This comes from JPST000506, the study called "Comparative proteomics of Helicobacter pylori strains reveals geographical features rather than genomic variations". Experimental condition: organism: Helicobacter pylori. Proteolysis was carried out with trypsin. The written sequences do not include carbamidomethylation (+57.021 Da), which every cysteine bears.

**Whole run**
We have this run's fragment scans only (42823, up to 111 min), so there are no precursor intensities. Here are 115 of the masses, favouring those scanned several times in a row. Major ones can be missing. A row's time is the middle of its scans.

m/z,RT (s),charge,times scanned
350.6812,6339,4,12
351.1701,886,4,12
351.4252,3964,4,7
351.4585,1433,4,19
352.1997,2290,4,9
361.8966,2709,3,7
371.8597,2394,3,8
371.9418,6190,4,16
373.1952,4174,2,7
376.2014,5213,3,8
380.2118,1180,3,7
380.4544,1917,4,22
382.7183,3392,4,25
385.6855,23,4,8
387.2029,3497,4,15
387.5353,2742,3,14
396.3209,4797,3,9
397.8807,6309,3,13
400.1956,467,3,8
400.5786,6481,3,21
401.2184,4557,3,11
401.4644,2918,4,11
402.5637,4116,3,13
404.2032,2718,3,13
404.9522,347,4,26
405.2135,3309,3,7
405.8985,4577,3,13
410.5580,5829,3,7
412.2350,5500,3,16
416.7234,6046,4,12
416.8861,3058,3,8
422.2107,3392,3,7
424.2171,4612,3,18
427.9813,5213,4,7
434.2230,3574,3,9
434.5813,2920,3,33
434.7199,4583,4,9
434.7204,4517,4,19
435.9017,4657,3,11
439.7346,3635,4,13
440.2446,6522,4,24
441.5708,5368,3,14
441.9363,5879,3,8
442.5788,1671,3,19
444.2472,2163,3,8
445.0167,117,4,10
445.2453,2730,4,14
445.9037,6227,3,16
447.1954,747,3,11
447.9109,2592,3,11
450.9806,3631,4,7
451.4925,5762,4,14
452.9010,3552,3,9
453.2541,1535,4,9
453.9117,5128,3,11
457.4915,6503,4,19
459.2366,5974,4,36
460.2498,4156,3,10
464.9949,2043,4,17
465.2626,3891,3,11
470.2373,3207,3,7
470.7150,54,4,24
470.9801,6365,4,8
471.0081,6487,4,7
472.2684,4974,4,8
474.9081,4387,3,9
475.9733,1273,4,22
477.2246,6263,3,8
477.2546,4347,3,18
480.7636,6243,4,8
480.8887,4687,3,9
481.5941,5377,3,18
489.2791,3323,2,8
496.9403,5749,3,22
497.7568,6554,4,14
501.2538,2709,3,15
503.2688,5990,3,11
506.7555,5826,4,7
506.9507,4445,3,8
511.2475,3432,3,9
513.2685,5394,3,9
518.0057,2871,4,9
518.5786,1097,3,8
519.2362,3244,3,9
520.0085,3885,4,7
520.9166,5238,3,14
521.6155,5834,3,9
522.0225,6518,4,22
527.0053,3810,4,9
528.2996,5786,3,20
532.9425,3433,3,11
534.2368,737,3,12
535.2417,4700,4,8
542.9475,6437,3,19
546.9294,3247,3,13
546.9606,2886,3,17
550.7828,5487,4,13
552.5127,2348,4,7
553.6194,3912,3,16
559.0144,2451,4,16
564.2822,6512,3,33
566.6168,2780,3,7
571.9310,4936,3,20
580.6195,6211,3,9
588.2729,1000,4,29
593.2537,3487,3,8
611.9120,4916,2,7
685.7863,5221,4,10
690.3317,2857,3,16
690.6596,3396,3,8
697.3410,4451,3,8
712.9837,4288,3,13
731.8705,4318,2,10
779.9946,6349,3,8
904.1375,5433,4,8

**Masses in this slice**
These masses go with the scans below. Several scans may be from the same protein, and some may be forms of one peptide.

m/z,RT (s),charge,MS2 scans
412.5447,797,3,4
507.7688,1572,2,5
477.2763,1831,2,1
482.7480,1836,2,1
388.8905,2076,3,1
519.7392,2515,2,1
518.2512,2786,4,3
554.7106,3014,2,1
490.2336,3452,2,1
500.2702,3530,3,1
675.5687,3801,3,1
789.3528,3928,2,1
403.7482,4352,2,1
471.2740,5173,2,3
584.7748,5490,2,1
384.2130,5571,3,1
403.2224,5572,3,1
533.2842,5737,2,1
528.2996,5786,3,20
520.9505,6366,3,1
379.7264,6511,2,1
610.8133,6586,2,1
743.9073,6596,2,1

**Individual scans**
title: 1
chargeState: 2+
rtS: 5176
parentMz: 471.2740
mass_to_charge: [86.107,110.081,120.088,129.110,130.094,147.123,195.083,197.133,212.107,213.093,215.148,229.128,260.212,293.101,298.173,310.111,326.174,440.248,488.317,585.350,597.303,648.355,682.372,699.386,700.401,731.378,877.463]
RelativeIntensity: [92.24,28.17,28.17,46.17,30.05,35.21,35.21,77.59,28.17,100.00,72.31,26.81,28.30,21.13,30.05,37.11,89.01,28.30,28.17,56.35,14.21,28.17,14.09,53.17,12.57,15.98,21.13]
Putative peptide: EINPDIIK
Confidence in the match: very likely, 90%
Ions assigned:
| m/z | ion |
|---|---|
| 215.15 | a2 |
| 326.17 | int(PDI) |
| 488.32 | y4 |
| 585.35 | y5 |
| 682.37 | y6-NH3 |
| 699.39 | y6 |
| 700.40 | y6 isotope |

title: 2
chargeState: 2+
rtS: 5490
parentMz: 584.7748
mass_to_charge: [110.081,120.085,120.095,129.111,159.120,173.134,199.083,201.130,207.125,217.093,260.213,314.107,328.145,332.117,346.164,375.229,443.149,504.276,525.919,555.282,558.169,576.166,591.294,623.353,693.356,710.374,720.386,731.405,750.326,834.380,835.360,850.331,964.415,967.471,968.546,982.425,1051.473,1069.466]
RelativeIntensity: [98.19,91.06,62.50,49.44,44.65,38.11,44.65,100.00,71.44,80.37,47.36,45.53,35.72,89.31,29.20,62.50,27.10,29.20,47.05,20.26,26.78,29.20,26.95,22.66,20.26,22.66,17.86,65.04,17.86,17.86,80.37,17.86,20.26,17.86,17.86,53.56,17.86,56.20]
Putative peptide: VSFDESQ[Deamidated]DLK
Confidence in the match: very likely, 95%
Ions assigned:
| m/z | ion |
|---|---|
| 375.23 | y3 |
| 504.28 | y4 |
| 591.29 | y5 |
| 835.36 | y7 |
| 964.42 | y8-H2O |
| 982.43 | y8 |
| 1051.47 | y9-H2O |
| 1069.47 | y9 |

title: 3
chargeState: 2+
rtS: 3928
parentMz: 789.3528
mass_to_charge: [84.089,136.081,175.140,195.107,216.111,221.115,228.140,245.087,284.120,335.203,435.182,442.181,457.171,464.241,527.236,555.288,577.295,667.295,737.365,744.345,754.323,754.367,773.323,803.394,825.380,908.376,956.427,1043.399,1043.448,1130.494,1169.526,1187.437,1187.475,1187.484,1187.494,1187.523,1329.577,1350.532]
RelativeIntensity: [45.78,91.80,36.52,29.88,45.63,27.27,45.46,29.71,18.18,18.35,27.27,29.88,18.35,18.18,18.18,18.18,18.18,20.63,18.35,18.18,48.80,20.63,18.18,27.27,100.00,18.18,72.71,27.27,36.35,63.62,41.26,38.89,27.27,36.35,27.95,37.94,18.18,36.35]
Putative peptide: VGAYGSSMASQYNSR
Confidence in the match: near certain, 99%
Ions assigned:
| m/z | ion |
|---|---|
| 228.14 | b3 |
| 667.30 | y5 |
| 754.37 | y6 |
| 825.38 | y7 |
| 956.43 | y8 |
| 1043.45 | y9 |
| 1130.49 | y10 |
| 1169.53 | y11-H2O |
| 1187.52 | y11 |
| 1350.53 | y12 |

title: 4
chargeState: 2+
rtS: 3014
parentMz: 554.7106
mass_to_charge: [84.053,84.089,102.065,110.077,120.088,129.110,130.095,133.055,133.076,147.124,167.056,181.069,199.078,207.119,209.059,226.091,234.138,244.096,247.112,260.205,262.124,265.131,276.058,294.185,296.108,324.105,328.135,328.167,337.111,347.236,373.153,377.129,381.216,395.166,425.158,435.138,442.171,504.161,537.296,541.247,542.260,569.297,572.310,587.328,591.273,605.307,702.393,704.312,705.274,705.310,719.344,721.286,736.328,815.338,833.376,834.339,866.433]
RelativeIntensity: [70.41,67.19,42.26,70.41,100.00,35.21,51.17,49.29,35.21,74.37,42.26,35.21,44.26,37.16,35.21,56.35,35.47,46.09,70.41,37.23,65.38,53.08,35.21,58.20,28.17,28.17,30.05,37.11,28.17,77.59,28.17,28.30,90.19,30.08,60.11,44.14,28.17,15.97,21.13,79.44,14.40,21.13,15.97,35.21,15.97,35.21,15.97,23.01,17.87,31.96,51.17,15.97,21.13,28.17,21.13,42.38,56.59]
Putative peptide: DCEYCSFK
Confidence in the match: near certain, 99%
Ions assigned:
| m/z | ion |
|---|---|
| 262.12 | y4-H2O++ |
| 276.06 | b2 |
| 294.19 | y2 |
| 381.22 | y3 |
| 541.25 | y4 |
| 704.31 | y5 |
| 815.34 | y6-H2O |
| 833.38 | y6 |

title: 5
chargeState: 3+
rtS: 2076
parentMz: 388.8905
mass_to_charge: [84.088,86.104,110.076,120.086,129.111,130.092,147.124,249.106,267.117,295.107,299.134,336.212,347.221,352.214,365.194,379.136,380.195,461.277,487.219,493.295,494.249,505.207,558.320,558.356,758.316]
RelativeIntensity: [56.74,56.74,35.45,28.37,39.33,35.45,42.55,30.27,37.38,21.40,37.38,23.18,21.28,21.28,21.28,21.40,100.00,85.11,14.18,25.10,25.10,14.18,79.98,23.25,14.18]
Putative peptide: LEHLNPGGSIK
Confidence in the match: near certain, 99%
Ions assigned:
| m/z | ion |
|---|---|
| 130.09 | y1-NH3 |
| 299.13 | int(PGGS) |
| 347.22 | y3 |
| 365.19 | int(HLN) |
| 380.20 | b3 |
| 461.28 | y5 |
| 493.30 | b4 |
| 558.32 | y6 |

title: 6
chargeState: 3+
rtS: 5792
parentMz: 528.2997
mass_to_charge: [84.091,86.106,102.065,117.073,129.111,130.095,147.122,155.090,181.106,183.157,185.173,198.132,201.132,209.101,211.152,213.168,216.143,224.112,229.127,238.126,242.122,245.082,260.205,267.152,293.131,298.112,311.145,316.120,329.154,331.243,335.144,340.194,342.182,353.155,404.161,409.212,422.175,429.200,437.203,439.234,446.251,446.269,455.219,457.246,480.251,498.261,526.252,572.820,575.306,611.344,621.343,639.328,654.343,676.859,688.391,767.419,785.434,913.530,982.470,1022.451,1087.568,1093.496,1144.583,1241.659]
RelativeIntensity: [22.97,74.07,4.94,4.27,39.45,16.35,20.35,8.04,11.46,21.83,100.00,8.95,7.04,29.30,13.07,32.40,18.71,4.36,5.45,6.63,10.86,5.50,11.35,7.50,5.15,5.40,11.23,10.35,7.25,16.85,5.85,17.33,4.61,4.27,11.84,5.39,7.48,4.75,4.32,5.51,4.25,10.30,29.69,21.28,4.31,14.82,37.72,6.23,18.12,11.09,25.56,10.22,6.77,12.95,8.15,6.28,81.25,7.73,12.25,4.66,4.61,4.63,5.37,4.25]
Putative peptide: LVEPGSSKPIEDALK
Confidence in the match: toss-up, 50%
Runners-up: LVEPGSSKPIEDAIK - toss-up, 50%
Ions assigned for the leading candidate:
| m/z | ion |
|---|---|
| 260.21 | y2 |
| 316.12 | int(EDA) |
| 331.24 | y3 |
| 429.20 | int(IEDA) |
| 439.23 | b9-H2O++ |
| 446.27 | y4 |
| 455.22 | int(PIED) |
| 457.25 | int(PGSSK) |
| 526.25 | int(PIEDA) |
| 572.82 | y11++ |
| 575.31 | y5 |
| 621.34 | y12++ |
| 639.33 | int(PIEDAL) |
| 676.86 | y13-H2O++ |
| 688.39 | y6 |
| 767.42 | y7-H2O |
| 785.43 | y7 |
| 913.53 | y8 |
| 1087.57 | y10 |
| 1144.58 | y11 |
| 1241.66 | y12 |

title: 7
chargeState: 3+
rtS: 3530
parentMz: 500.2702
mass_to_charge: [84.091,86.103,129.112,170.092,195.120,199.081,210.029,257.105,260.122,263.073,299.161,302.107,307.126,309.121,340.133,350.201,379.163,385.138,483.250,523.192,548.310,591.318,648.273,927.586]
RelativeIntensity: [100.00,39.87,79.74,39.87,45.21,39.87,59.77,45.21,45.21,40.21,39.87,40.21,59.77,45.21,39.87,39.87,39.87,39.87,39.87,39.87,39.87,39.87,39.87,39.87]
Putative peptide: no confident match

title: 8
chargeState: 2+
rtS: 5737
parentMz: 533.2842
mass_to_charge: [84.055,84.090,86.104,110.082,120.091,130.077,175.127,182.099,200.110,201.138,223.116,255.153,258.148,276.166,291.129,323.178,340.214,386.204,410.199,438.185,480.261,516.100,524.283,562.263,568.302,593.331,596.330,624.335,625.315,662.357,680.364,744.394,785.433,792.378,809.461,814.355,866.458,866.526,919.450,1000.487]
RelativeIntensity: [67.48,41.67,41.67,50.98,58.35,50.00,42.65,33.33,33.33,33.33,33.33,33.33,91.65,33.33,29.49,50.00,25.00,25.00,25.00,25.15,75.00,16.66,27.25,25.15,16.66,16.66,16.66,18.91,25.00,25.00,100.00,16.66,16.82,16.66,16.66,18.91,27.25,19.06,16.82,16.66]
Putative peptide: QASVSLGFEK
Confidence in the match: near certain, 99%
Ions assigned:
| m/z | ion |
|---|---|
| 182.10 | b2-H2O |
| 200.11 | b2 |
| 258.15 | y2-H2O |
| 276.17 | y2 |
| 386.20 | b4 |
| 480.26 | y4 |
| 524.28 | parent-H2O++ |
| 568.30 | b6-H2O |
| 593.33 | y5 |
| 625.32 | b7-H2O |
| 662.36 | y6-H2O |
| 680.36 | y6 |
| 866.46 | y8 |
| 919.45 | b9 |

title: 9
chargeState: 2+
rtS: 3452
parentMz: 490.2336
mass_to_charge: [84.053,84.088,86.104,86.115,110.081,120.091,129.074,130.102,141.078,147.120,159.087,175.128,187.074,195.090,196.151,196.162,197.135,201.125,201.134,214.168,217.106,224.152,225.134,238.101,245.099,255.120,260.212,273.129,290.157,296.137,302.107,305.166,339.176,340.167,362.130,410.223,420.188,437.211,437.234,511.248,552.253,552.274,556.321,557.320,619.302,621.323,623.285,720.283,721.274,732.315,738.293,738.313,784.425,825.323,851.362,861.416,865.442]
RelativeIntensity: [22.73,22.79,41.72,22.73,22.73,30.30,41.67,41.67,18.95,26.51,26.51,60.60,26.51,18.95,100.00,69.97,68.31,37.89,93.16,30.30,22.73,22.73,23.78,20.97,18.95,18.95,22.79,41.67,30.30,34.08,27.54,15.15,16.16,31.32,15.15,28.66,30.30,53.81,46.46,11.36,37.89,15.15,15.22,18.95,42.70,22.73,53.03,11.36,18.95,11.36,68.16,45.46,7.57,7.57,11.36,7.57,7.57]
Putative peptide: QIDADFDR
Confidence in the match: near certain, 99%
Ions assigned:
| m/z | ion |
|---|---|
| 225.13 | b2-NH3 |
| 273.13 | y2-NH3 |
| 290.16 | y2 |
| 339.18 | b3-H2O |
| 340.17 | b3-NH3 |
| 410.22 | b4-H2O |
| 420.19 | y3-NH3 |
| 437.21 | y3 |
| 552.25 | y4 |
| 623.29 | y5 |
| 720.28 | y6-H2O |
| 721.27 | y6-NH3 |
| 738.31 | y6 |
| 851.36 | y7 |

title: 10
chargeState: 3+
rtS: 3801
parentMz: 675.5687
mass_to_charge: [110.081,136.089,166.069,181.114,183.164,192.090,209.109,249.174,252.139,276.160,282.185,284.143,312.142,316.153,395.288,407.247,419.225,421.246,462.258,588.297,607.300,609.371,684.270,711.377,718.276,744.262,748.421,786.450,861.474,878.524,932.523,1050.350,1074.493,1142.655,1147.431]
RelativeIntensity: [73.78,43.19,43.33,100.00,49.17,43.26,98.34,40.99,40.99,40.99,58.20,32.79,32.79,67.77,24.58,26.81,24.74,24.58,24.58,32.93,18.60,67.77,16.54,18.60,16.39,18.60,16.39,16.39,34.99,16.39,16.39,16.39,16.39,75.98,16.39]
Putative peptide: no reliable match

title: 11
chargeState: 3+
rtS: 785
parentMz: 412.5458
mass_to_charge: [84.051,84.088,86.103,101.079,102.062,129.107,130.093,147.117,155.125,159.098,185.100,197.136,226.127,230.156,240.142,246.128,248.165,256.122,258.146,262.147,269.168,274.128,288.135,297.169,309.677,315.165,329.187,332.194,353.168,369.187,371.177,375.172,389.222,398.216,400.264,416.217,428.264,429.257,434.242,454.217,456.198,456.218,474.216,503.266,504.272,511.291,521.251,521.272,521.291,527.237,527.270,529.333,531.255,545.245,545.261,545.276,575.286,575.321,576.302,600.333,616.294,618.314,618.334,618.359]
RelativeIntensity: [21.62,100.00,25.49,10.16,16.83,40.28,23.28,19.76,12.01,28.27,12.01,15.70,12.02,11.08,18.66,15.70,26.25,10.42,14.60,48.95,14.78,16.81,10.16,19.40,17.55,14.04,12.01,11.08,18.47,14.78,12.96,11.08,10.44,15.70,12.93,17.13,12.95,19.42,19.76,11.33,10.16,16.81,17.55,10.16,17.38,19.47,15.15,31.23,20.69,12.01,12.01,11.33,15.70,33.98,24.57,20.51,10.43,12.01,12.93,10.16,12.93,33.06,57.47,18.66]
Putative peptide: EKVFNENLDK
Confidence in the match: near certain, 98%
Ions assigned:
| m/z | ion |
|---|---|
| 129.11 | y1-H2O |
| 147.12 | y1 |
| 230.16 | a2 |
| 240.14 | b2-H2O |
| 258.15 | b2 |
| 262.15 | y2 |
| 309.68 | b5++ |
| 504.27 | b4 |
| 545.26 | b9++ |
| 545.28 | y9-NH3++ |
| 600.33 | b5-H2O |
| 618.31 | y5 |
| 618.33 | b5 |

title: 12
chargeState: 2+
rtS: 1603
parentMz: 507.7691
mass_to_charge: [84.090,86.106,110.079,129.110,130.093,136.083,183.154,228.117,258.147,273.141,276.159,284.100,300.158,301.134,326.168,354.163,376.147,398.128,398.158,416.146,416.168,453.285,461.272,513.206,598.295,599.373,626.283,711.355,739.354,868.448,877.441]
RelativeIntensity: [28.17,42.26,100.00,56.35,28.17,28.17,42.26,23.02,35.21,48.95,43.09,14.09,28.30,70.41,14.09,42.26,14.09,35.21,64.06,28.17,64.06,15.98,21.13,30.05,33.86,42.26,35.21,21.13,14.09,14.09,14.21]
Putative peptide: HYDPIIEK
Confidence in the match: near certain, 99%
Ions assigned:
| m/z | ion |
|---|---|
| 258.15 | y2-H2O |
| 273.14 | a2 |
| 276.16 | y2 |
| 301.13 | b2 |
| 326.17 | int(DPI) |
| 376.15 | int(YDP) |
| 398.16 | b3-H2O |
| 416.15 | b3 |
| 513.21 | b4 |
| 598.30 | a5 |
| 599.37 | y5 |
| 626.28 | b5 |
| 739.35 | b6 |
| 868.45 | b7 |
| 877.44 | y7 |

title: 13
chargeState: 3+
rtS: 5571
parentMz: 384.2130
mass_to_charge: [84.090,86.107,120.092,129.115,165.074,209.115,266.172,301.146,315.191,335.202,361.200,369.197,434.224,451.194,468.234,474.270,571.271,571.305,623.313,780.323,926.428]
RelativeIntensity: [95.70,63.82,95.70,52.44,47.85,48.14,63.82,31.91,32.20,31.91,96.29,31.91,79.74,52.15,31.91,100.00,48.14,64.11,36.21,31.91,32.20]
Putative peptide: none found

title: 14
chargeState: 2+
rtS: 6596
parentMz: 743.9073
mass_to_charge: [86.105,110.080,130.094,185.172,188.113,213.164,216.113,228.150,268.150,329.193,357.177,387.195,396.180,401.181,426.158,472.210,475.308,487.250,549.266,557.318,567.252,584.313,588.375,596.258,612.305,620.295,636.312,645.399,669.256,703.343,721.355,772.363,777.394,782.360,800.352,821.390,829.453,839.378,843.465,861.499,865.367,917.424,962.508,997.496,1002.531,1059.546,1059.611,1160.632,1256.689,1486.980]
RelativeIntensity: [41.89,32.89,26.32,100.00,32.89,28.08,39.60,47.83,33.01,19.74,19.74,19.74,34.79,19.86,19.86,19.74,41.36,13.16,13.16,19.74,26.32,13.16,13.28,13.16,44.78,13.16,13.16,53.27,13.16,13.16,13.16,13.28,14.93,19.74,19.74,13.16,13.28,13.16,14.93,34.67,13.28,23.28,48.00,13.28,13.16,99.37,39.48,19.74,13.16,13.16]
Putative peptide: VINTPTSEGISGAIK
Confidence in the match: near certain, 99%
Ions assigned:
| m/z | ion |
|---|---|
| 185.17 | a2 |
| 213.16 | b2 |
| 387.20 | int(TPTS) |
| 472.21 | int(PTSEG) |
| 475.31 | y5 |
| 588.38 | y6 |
| 645.40 | y7 |
| 843.47 | y9-H2O |
| 861.50 | y9 |
| 962.51 | y10 |
| 1059.55 | y11 |
| 1160.63 | y12 |
| 1256.69 | y13-H2O |

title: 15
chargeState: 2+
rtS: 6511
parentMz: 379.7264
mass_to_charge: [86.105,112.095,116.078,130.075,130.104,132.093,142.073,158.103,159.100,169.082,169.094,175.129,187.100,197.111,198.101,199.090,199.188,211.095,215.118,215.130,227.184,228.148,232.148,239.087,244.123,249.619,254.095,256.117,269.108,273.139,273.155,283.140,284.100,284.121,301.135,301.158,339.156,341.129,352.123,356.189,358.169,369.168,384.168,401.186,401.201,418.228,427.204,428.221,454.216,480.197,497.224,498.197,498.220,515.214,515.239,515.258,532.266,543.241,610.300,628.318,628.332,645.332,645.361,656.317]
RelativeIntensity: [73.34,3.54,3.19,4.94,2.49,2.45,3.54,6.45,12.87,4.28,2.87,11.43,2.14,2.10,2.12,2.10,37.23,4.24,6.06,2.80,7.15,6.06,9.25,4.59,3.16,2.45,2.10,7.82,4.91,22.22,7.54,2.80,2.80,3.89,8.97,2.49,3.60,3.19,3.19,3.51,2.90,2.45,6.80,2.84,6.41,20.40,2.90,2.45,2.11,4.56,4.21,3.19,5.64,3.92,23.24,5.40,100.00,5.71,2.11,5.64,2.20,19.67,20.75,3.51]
Putative peptide: LLNVSGR
Confidence in the match: near certain, 98%
Ions assigned:
| m/z | ion |
|---|---|
| 199.19 | a2 |
| 215.12 | y2-NH3 |
| 227.18 | b2 |
| 232.15 | y2 |
| 244.12 | int(VSG) |
| 301.16 | y3-H2O |
| 358.17 | int(NVSG) |
| 401.20 | y4-NH3 |
| 418.23 | y4 |
| 515.26 | y5-NH3 |
| 532.27 | y5 |
| 628.33 | y6-NH3 |
| 645.36 | y6 |

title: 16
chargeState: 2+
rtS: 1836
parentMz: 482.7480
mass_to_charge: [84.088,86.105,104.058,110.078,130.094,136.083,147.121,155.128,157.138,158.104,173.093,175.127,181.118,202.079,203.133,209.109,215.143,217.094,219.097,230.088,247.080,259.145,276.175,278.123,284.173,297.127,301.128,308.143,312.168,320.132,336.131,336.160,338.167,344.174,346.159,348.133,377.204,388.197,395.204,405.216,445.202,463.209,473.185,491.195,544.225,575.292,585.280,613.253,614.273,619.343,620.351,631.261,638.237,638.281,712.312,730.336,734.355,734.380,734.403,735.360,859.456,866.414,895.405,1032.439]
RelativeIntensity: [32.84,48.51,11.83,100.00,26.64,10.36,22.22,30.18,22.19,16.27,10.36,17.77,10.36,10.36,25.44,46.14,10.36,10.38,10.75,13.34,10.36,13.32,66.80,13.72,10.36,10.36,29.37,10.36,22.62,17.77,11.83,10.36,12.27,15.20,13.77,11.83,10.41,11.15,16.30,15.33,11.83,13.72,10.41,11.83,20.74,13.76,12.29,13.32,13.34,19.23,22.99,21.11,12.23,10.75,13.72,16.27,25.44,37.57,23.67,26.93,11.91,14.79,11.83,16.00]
Putative peptide: VMDTLETR
Confidence in the match: very likely, 90%
Ions assigned:
| m/z | ion |
|---|---|
| 259.15 | y2-NH3 |
| 276.18 | y2 |
| 388.20 | y3-NH3 |
| 405.22 | y3 |
| 619.34 | y5 |
| 734.38 | y6 |

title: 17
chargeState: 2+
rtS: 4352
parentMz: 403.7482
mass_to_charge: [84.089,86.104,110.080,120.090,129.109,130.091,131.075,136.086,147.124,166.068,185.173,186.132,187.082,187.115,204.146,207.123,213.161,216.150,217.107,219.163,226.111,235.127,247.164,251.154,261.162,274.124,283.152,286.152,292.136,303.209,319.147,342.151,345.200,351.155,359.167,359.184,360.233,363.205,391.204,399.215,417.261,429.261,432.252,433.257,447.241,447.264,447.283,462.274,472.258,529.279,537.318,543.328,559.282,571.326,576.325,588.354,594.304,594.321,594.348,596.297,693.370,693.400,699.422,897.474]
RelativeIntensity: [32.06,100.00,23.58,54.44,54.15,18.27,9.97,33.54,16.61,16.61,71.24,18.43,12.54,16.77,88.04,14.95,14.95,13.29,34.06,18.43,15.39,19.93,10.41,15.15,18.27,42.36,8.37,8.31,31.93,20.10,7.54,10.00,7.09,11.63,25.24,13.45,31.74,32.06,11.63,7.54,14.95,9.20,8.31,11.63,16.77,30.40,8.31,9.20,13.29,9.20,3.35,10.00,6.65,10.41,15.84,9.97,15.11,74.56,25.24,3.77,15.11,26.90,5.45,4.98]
Putative peptide: IVFSGVGK
Confidence in the match: near certain, 99%
Ions assigned:
| m/z | ion |
|---|---|
| 130.09 | y1-NH3 |
| 187.12 | y2-NH3 |
| 213.16 | b2 |
| 303.21 | y3 |
| 360.23 | b3 |
| 429.26 | b4-H2O |
| 447.26 | b4 |
| 576.33 | y6-H2O |
| 594.32 | y6 |
| 693.40 | y7 |

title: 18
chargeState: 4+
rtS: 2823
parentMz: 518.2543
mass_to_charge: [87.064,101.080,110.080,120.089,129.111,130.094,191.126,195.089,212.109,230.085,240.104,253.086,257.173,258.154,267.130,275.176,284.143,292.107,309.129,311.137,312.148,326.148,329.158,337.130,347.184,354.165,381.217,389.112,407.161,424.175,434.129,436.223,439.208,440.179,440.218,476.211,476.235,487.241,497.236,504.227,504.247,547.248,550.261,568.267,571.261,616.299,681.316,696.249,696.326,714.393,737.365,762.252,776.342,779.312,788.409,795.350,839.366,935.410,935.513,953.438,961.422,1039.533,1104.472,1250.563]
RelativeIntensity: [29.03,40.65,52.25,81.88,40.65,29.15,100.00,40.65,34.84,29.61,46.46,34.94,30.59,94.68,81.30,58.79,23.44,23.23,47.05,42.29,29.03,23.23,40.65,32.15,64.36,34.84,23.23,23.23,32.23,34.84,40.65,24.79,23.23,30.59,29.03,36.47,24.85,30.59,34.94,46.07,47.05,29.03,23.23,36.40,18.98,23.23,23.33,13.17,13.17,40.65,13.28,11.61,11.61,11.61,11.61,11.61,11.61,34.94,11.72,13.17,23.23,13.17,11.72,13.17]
Putative peptide: no peptide assigned

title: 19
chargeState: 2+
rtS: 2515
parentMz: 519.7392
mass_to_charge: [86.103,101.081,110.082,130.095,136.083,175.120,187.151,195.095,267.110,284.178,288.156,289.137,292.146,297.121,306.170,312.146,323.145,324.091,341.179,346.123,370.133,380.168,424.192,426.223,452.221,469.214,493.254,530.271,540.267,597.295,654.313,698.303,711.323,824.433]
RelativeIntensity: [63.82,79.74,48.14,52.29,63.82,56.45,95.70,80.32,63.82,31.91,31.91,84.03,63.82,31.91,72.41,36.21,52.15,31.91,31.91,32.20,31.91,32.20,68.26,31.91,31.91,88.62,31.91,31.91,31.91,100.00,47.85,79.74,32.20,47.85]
Putative peptide: [Gln->pyro-Glu]-QTQTGAYMR
Confidence in the match: near certain, 99%
Ions assigned:
| m/z | ion |
|---|---|
| 175.12 | y1 |
| 288.16 | y2-H2O |
| 289.14 | y2-NH3 |
| 306.17 | y2 |
| 323.15 | b3-H2O |
| 424.19 | b4-H2O |
| 469.21 | y3 |
| 540.27 | y4 |
| 597.30 | y5 |
| 698.30 | y6 |

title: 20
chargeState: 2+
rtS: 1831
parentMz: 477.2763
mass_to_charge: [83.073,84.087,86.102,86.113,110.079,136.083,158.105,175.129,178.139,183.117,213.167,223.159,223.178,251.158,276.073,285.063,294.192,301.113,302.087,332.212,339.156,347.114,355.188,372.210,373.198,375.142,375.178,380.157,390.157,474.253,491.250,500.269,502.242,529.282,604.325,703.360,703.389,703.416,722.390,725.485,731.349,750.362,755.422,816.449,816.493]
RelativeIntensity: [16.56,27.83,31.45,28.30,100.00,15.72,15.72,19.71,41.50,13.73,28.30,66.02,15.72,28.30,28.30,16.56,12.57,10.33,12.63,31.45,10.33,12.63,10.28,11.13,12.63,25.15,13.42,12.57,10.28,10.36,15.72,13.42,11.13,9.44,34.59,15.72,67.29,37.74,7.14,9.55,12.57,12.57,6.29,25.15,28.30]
Putative peptide: HIVLVCGR
Confidence in the match: near certain, 99%
Ions assigned:
| m/z | ion |
|---|---|
| 223.16 | a2 |
| 251.16 | b2 |
| 332.21 | b3-H2O |
| 373.20 | int(LVC) |
| 375.14 | y3-NH3 |
| 491.25 | y4 |
| 604.33 | y5 |
| 703.39 | y6 |
| 722.39 | b6 |
| 816.49 | y7 |

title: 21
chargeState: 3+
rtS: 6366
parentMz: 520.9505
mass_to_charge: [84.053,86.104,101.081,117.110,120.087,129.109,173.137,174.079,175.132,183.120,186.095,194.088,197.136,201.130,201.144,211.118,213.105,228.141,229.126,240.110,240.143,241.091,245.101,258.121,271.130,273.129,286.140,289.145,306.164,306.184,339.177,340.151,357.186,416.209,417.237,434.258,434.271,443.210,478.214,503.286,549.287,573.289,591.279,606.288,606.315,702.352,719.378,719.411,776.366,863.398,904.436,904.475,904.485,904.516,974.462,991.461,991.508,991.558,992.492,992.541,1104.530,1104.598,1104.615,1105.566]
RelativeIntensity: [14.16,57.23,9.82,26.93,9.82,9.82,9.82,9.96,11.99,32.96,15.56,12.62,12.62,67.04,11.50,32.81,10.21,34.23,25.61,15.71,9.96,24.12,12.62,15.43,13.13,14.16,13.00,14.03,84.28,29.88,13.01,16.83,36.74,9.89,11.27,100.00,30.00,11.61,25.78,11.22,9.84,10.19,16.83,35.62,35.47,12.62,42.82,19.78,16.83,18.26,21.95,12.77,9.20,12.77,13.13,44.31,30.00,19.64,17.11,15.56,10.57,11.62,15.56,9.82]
Putative peptide: VQEVLSGQLGDMRK isolated at M+1
Confidence in the match: near certain, 99%
Ions assigned:
| m/z | ion |
|---|---|
| 228.14 | b2 |
| 286.14 | int(LGD) |
| 339.18 | b3-H2O |
| 340.15 | b3-NH3 |
| 357.19 | b3 |
| 417.24 | y3-NH3 |
| 434.26 | y3 |
| 549.29 | y4 |
| 606.32 | y5 |
| 904.48 | y8 |
| 991.51 | y9 |
| 1104.60 | y10 |

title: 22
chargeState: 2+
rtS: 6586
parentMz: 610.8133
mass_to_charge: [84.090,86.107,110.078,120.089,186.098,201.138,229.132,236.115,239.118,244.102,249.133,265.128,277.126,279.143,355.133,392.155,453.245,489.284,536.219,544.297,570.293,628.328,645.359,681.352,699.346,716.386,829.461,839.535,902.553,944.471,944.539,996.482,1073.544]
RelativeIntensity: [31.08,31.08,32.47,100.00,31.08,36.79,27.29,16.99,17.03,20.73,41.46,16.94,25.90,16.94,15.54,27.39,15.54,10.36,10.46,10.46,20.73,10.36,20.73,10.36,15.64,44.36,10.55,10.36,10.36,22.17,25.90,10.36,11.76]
Putative peptide: FEDIAGVNEVK
Confidence in the match: near certain, 99%
Ions assigned:
| m/z | ion |
|---|---|
| 249.13 | a2 |
| 277.13 | b2 |
| 392.16 | b3 |
| 489.28 | y4 |
| 628.33 | y6-NH3 |
| 645.36 | y6 |
| 699.35 | y7-NH3 |
| 716.39 | y7 |
| 829.46 | y8 |
| 944.47 | y9 |
| 1073.54 | y10 |

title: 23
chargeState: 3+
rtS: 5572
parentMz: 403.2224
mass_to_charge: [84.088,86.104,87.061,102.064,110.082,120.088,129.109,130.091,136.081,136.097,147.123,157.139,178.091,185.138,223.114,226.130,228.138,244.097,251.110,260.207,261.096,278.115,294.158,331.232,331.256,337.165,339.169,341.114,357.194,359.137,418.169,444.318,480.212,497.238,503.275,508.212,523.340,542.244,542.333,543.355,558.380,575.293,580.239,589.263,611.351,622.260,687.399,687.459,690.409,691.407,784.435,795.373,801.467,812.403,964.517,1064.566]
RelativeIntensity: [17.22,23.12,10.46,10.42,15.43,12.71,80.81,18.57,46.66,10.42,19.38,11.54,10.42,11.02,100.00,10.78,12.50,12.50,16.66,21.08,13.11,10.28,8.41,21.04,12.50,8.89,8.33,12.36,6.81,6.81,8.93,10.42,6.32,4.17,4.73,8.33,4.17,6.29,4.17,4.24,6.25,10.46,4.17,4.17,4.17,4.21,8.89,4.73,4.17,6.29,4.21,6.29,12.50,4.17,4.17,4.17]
Putative peptide: GVSYNENIALK
Confidence in the match: very likely, 90%
Ions assigned:
| m/z | ion |
|---|---|
| 130.09 | y1-NH3 |
| 260.21 | y2 |
| 331.23 | y3 |
| 444.32 | y4 |
| 558.38 | y5 |
| 687.40 | y6 |
| 784.44 | y7-NH3 |
| 801.47 | y7 |
| 964.52 | y8 |

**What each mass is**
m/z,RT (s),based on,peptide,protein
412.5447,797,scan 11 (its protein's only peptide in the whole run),EKVFNENLDK,Conjugal transfer protein TrbB (A0A438PNV7) (rests on one peptide)
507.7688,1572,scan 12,HYDPIIEK,cag24
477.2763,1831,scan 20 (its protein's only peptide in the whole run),HIVLVCGR,tRNA (Guanosine(37)-N1)-methyltransferase TrmD (A0A438WAS6) (rests on one peptide)
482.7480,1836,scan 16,VMDTLETR,Exonuclease (A0AAE5NZJ4)
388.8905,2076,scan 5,LEHLNPGGSIK,Cysteine synthase (A0A518YGQ5)
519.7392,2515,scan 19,[Gln->pyro-Glu]-QTQTGAYMR,Tellurite resistance TerB family protein (A0A1A9HA90)
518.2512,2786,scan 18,unlabelled,-
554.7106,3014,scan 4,DCEYCSFK,Exonuclease (A0AAE5NZJ4)
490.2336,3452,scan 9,QIDADFDR,7-alpha-hydroxysteroid dehydrogenase (A0ABD4B3Y6)
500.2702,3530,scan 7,unlabelled,-
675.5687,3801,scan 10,unlabelled,-
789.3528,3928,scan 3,VGAYGSSMASQYNSR,lysA
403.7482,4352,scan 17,IVFSGVGK,lysA
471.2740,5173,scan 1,EINPDIIK,cag24
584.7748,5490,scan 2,VSFDESQ[Deamidated]DLK,DUF953 domain-containing protein (A0A2T6Q139)
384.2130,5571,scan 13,unlabelled,-
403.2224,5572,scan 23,GVSYNENIALK,DUF5644 domain-containing protein (A0A7K1NYY0)
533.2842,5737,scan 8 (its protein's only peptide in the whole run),QASVSLGFEK,Copper-transporting ATPase (A0A7K1NZH7) (rests on one peptide)
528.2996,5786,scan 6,LVEPGSSKPIEDALK (I or L uncertain),DUF953 domain-containing protein (A0A2T6Q139)
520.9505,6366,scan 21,VQEVLSGQLGDMRK isolated at M+1,Tat pathway signal sequence domain protein (A0A7K1P2V7)
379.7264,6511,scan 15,LLNVSGR,a variant or close relative of ATP-binding protein (A0A2A6XG04)
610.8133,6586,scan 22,FEDIAGVNEVK,Cell division protein FstH (A0A2T6SN50)
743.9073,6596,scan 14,VINTPTSEGISGAIK,Cysteine synthase (A0A518YGQ5)

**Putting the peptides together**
- Scans 1 and 12: 2 peptides of Cag pathogenicity island protein 24 (cag24, A0A2Z5W8S5). These scans cover residues 77-84 and 105-112 of its 207 residues.
- Scans 2 and 6: 2 peptides of DUF953 domain-containing protein (C2R72_00835, A0A2T6Q139). These scans cover residues 54-63 and 87-101 of its 104 residues.
- Scans 3 and 17: 2 peptides of Diaminopimelate decarboxylase (lysA, B4XMC6). These scans cover residues 85-92 and 355-369 of its 405 residues.
- Scans 4 and 16: 2 peptides of Exonuclease (BB406_02175, A0AAE5NZJ4). These scans cover residues 406-413 and 766-773 of its 778 residues.
- Scans 5 and 14: 2 peptides of Cysteine synthase (CV728_07065, A0A518YGQ5). These scans cover residues 36-46 and 115-129 of its 306 residues.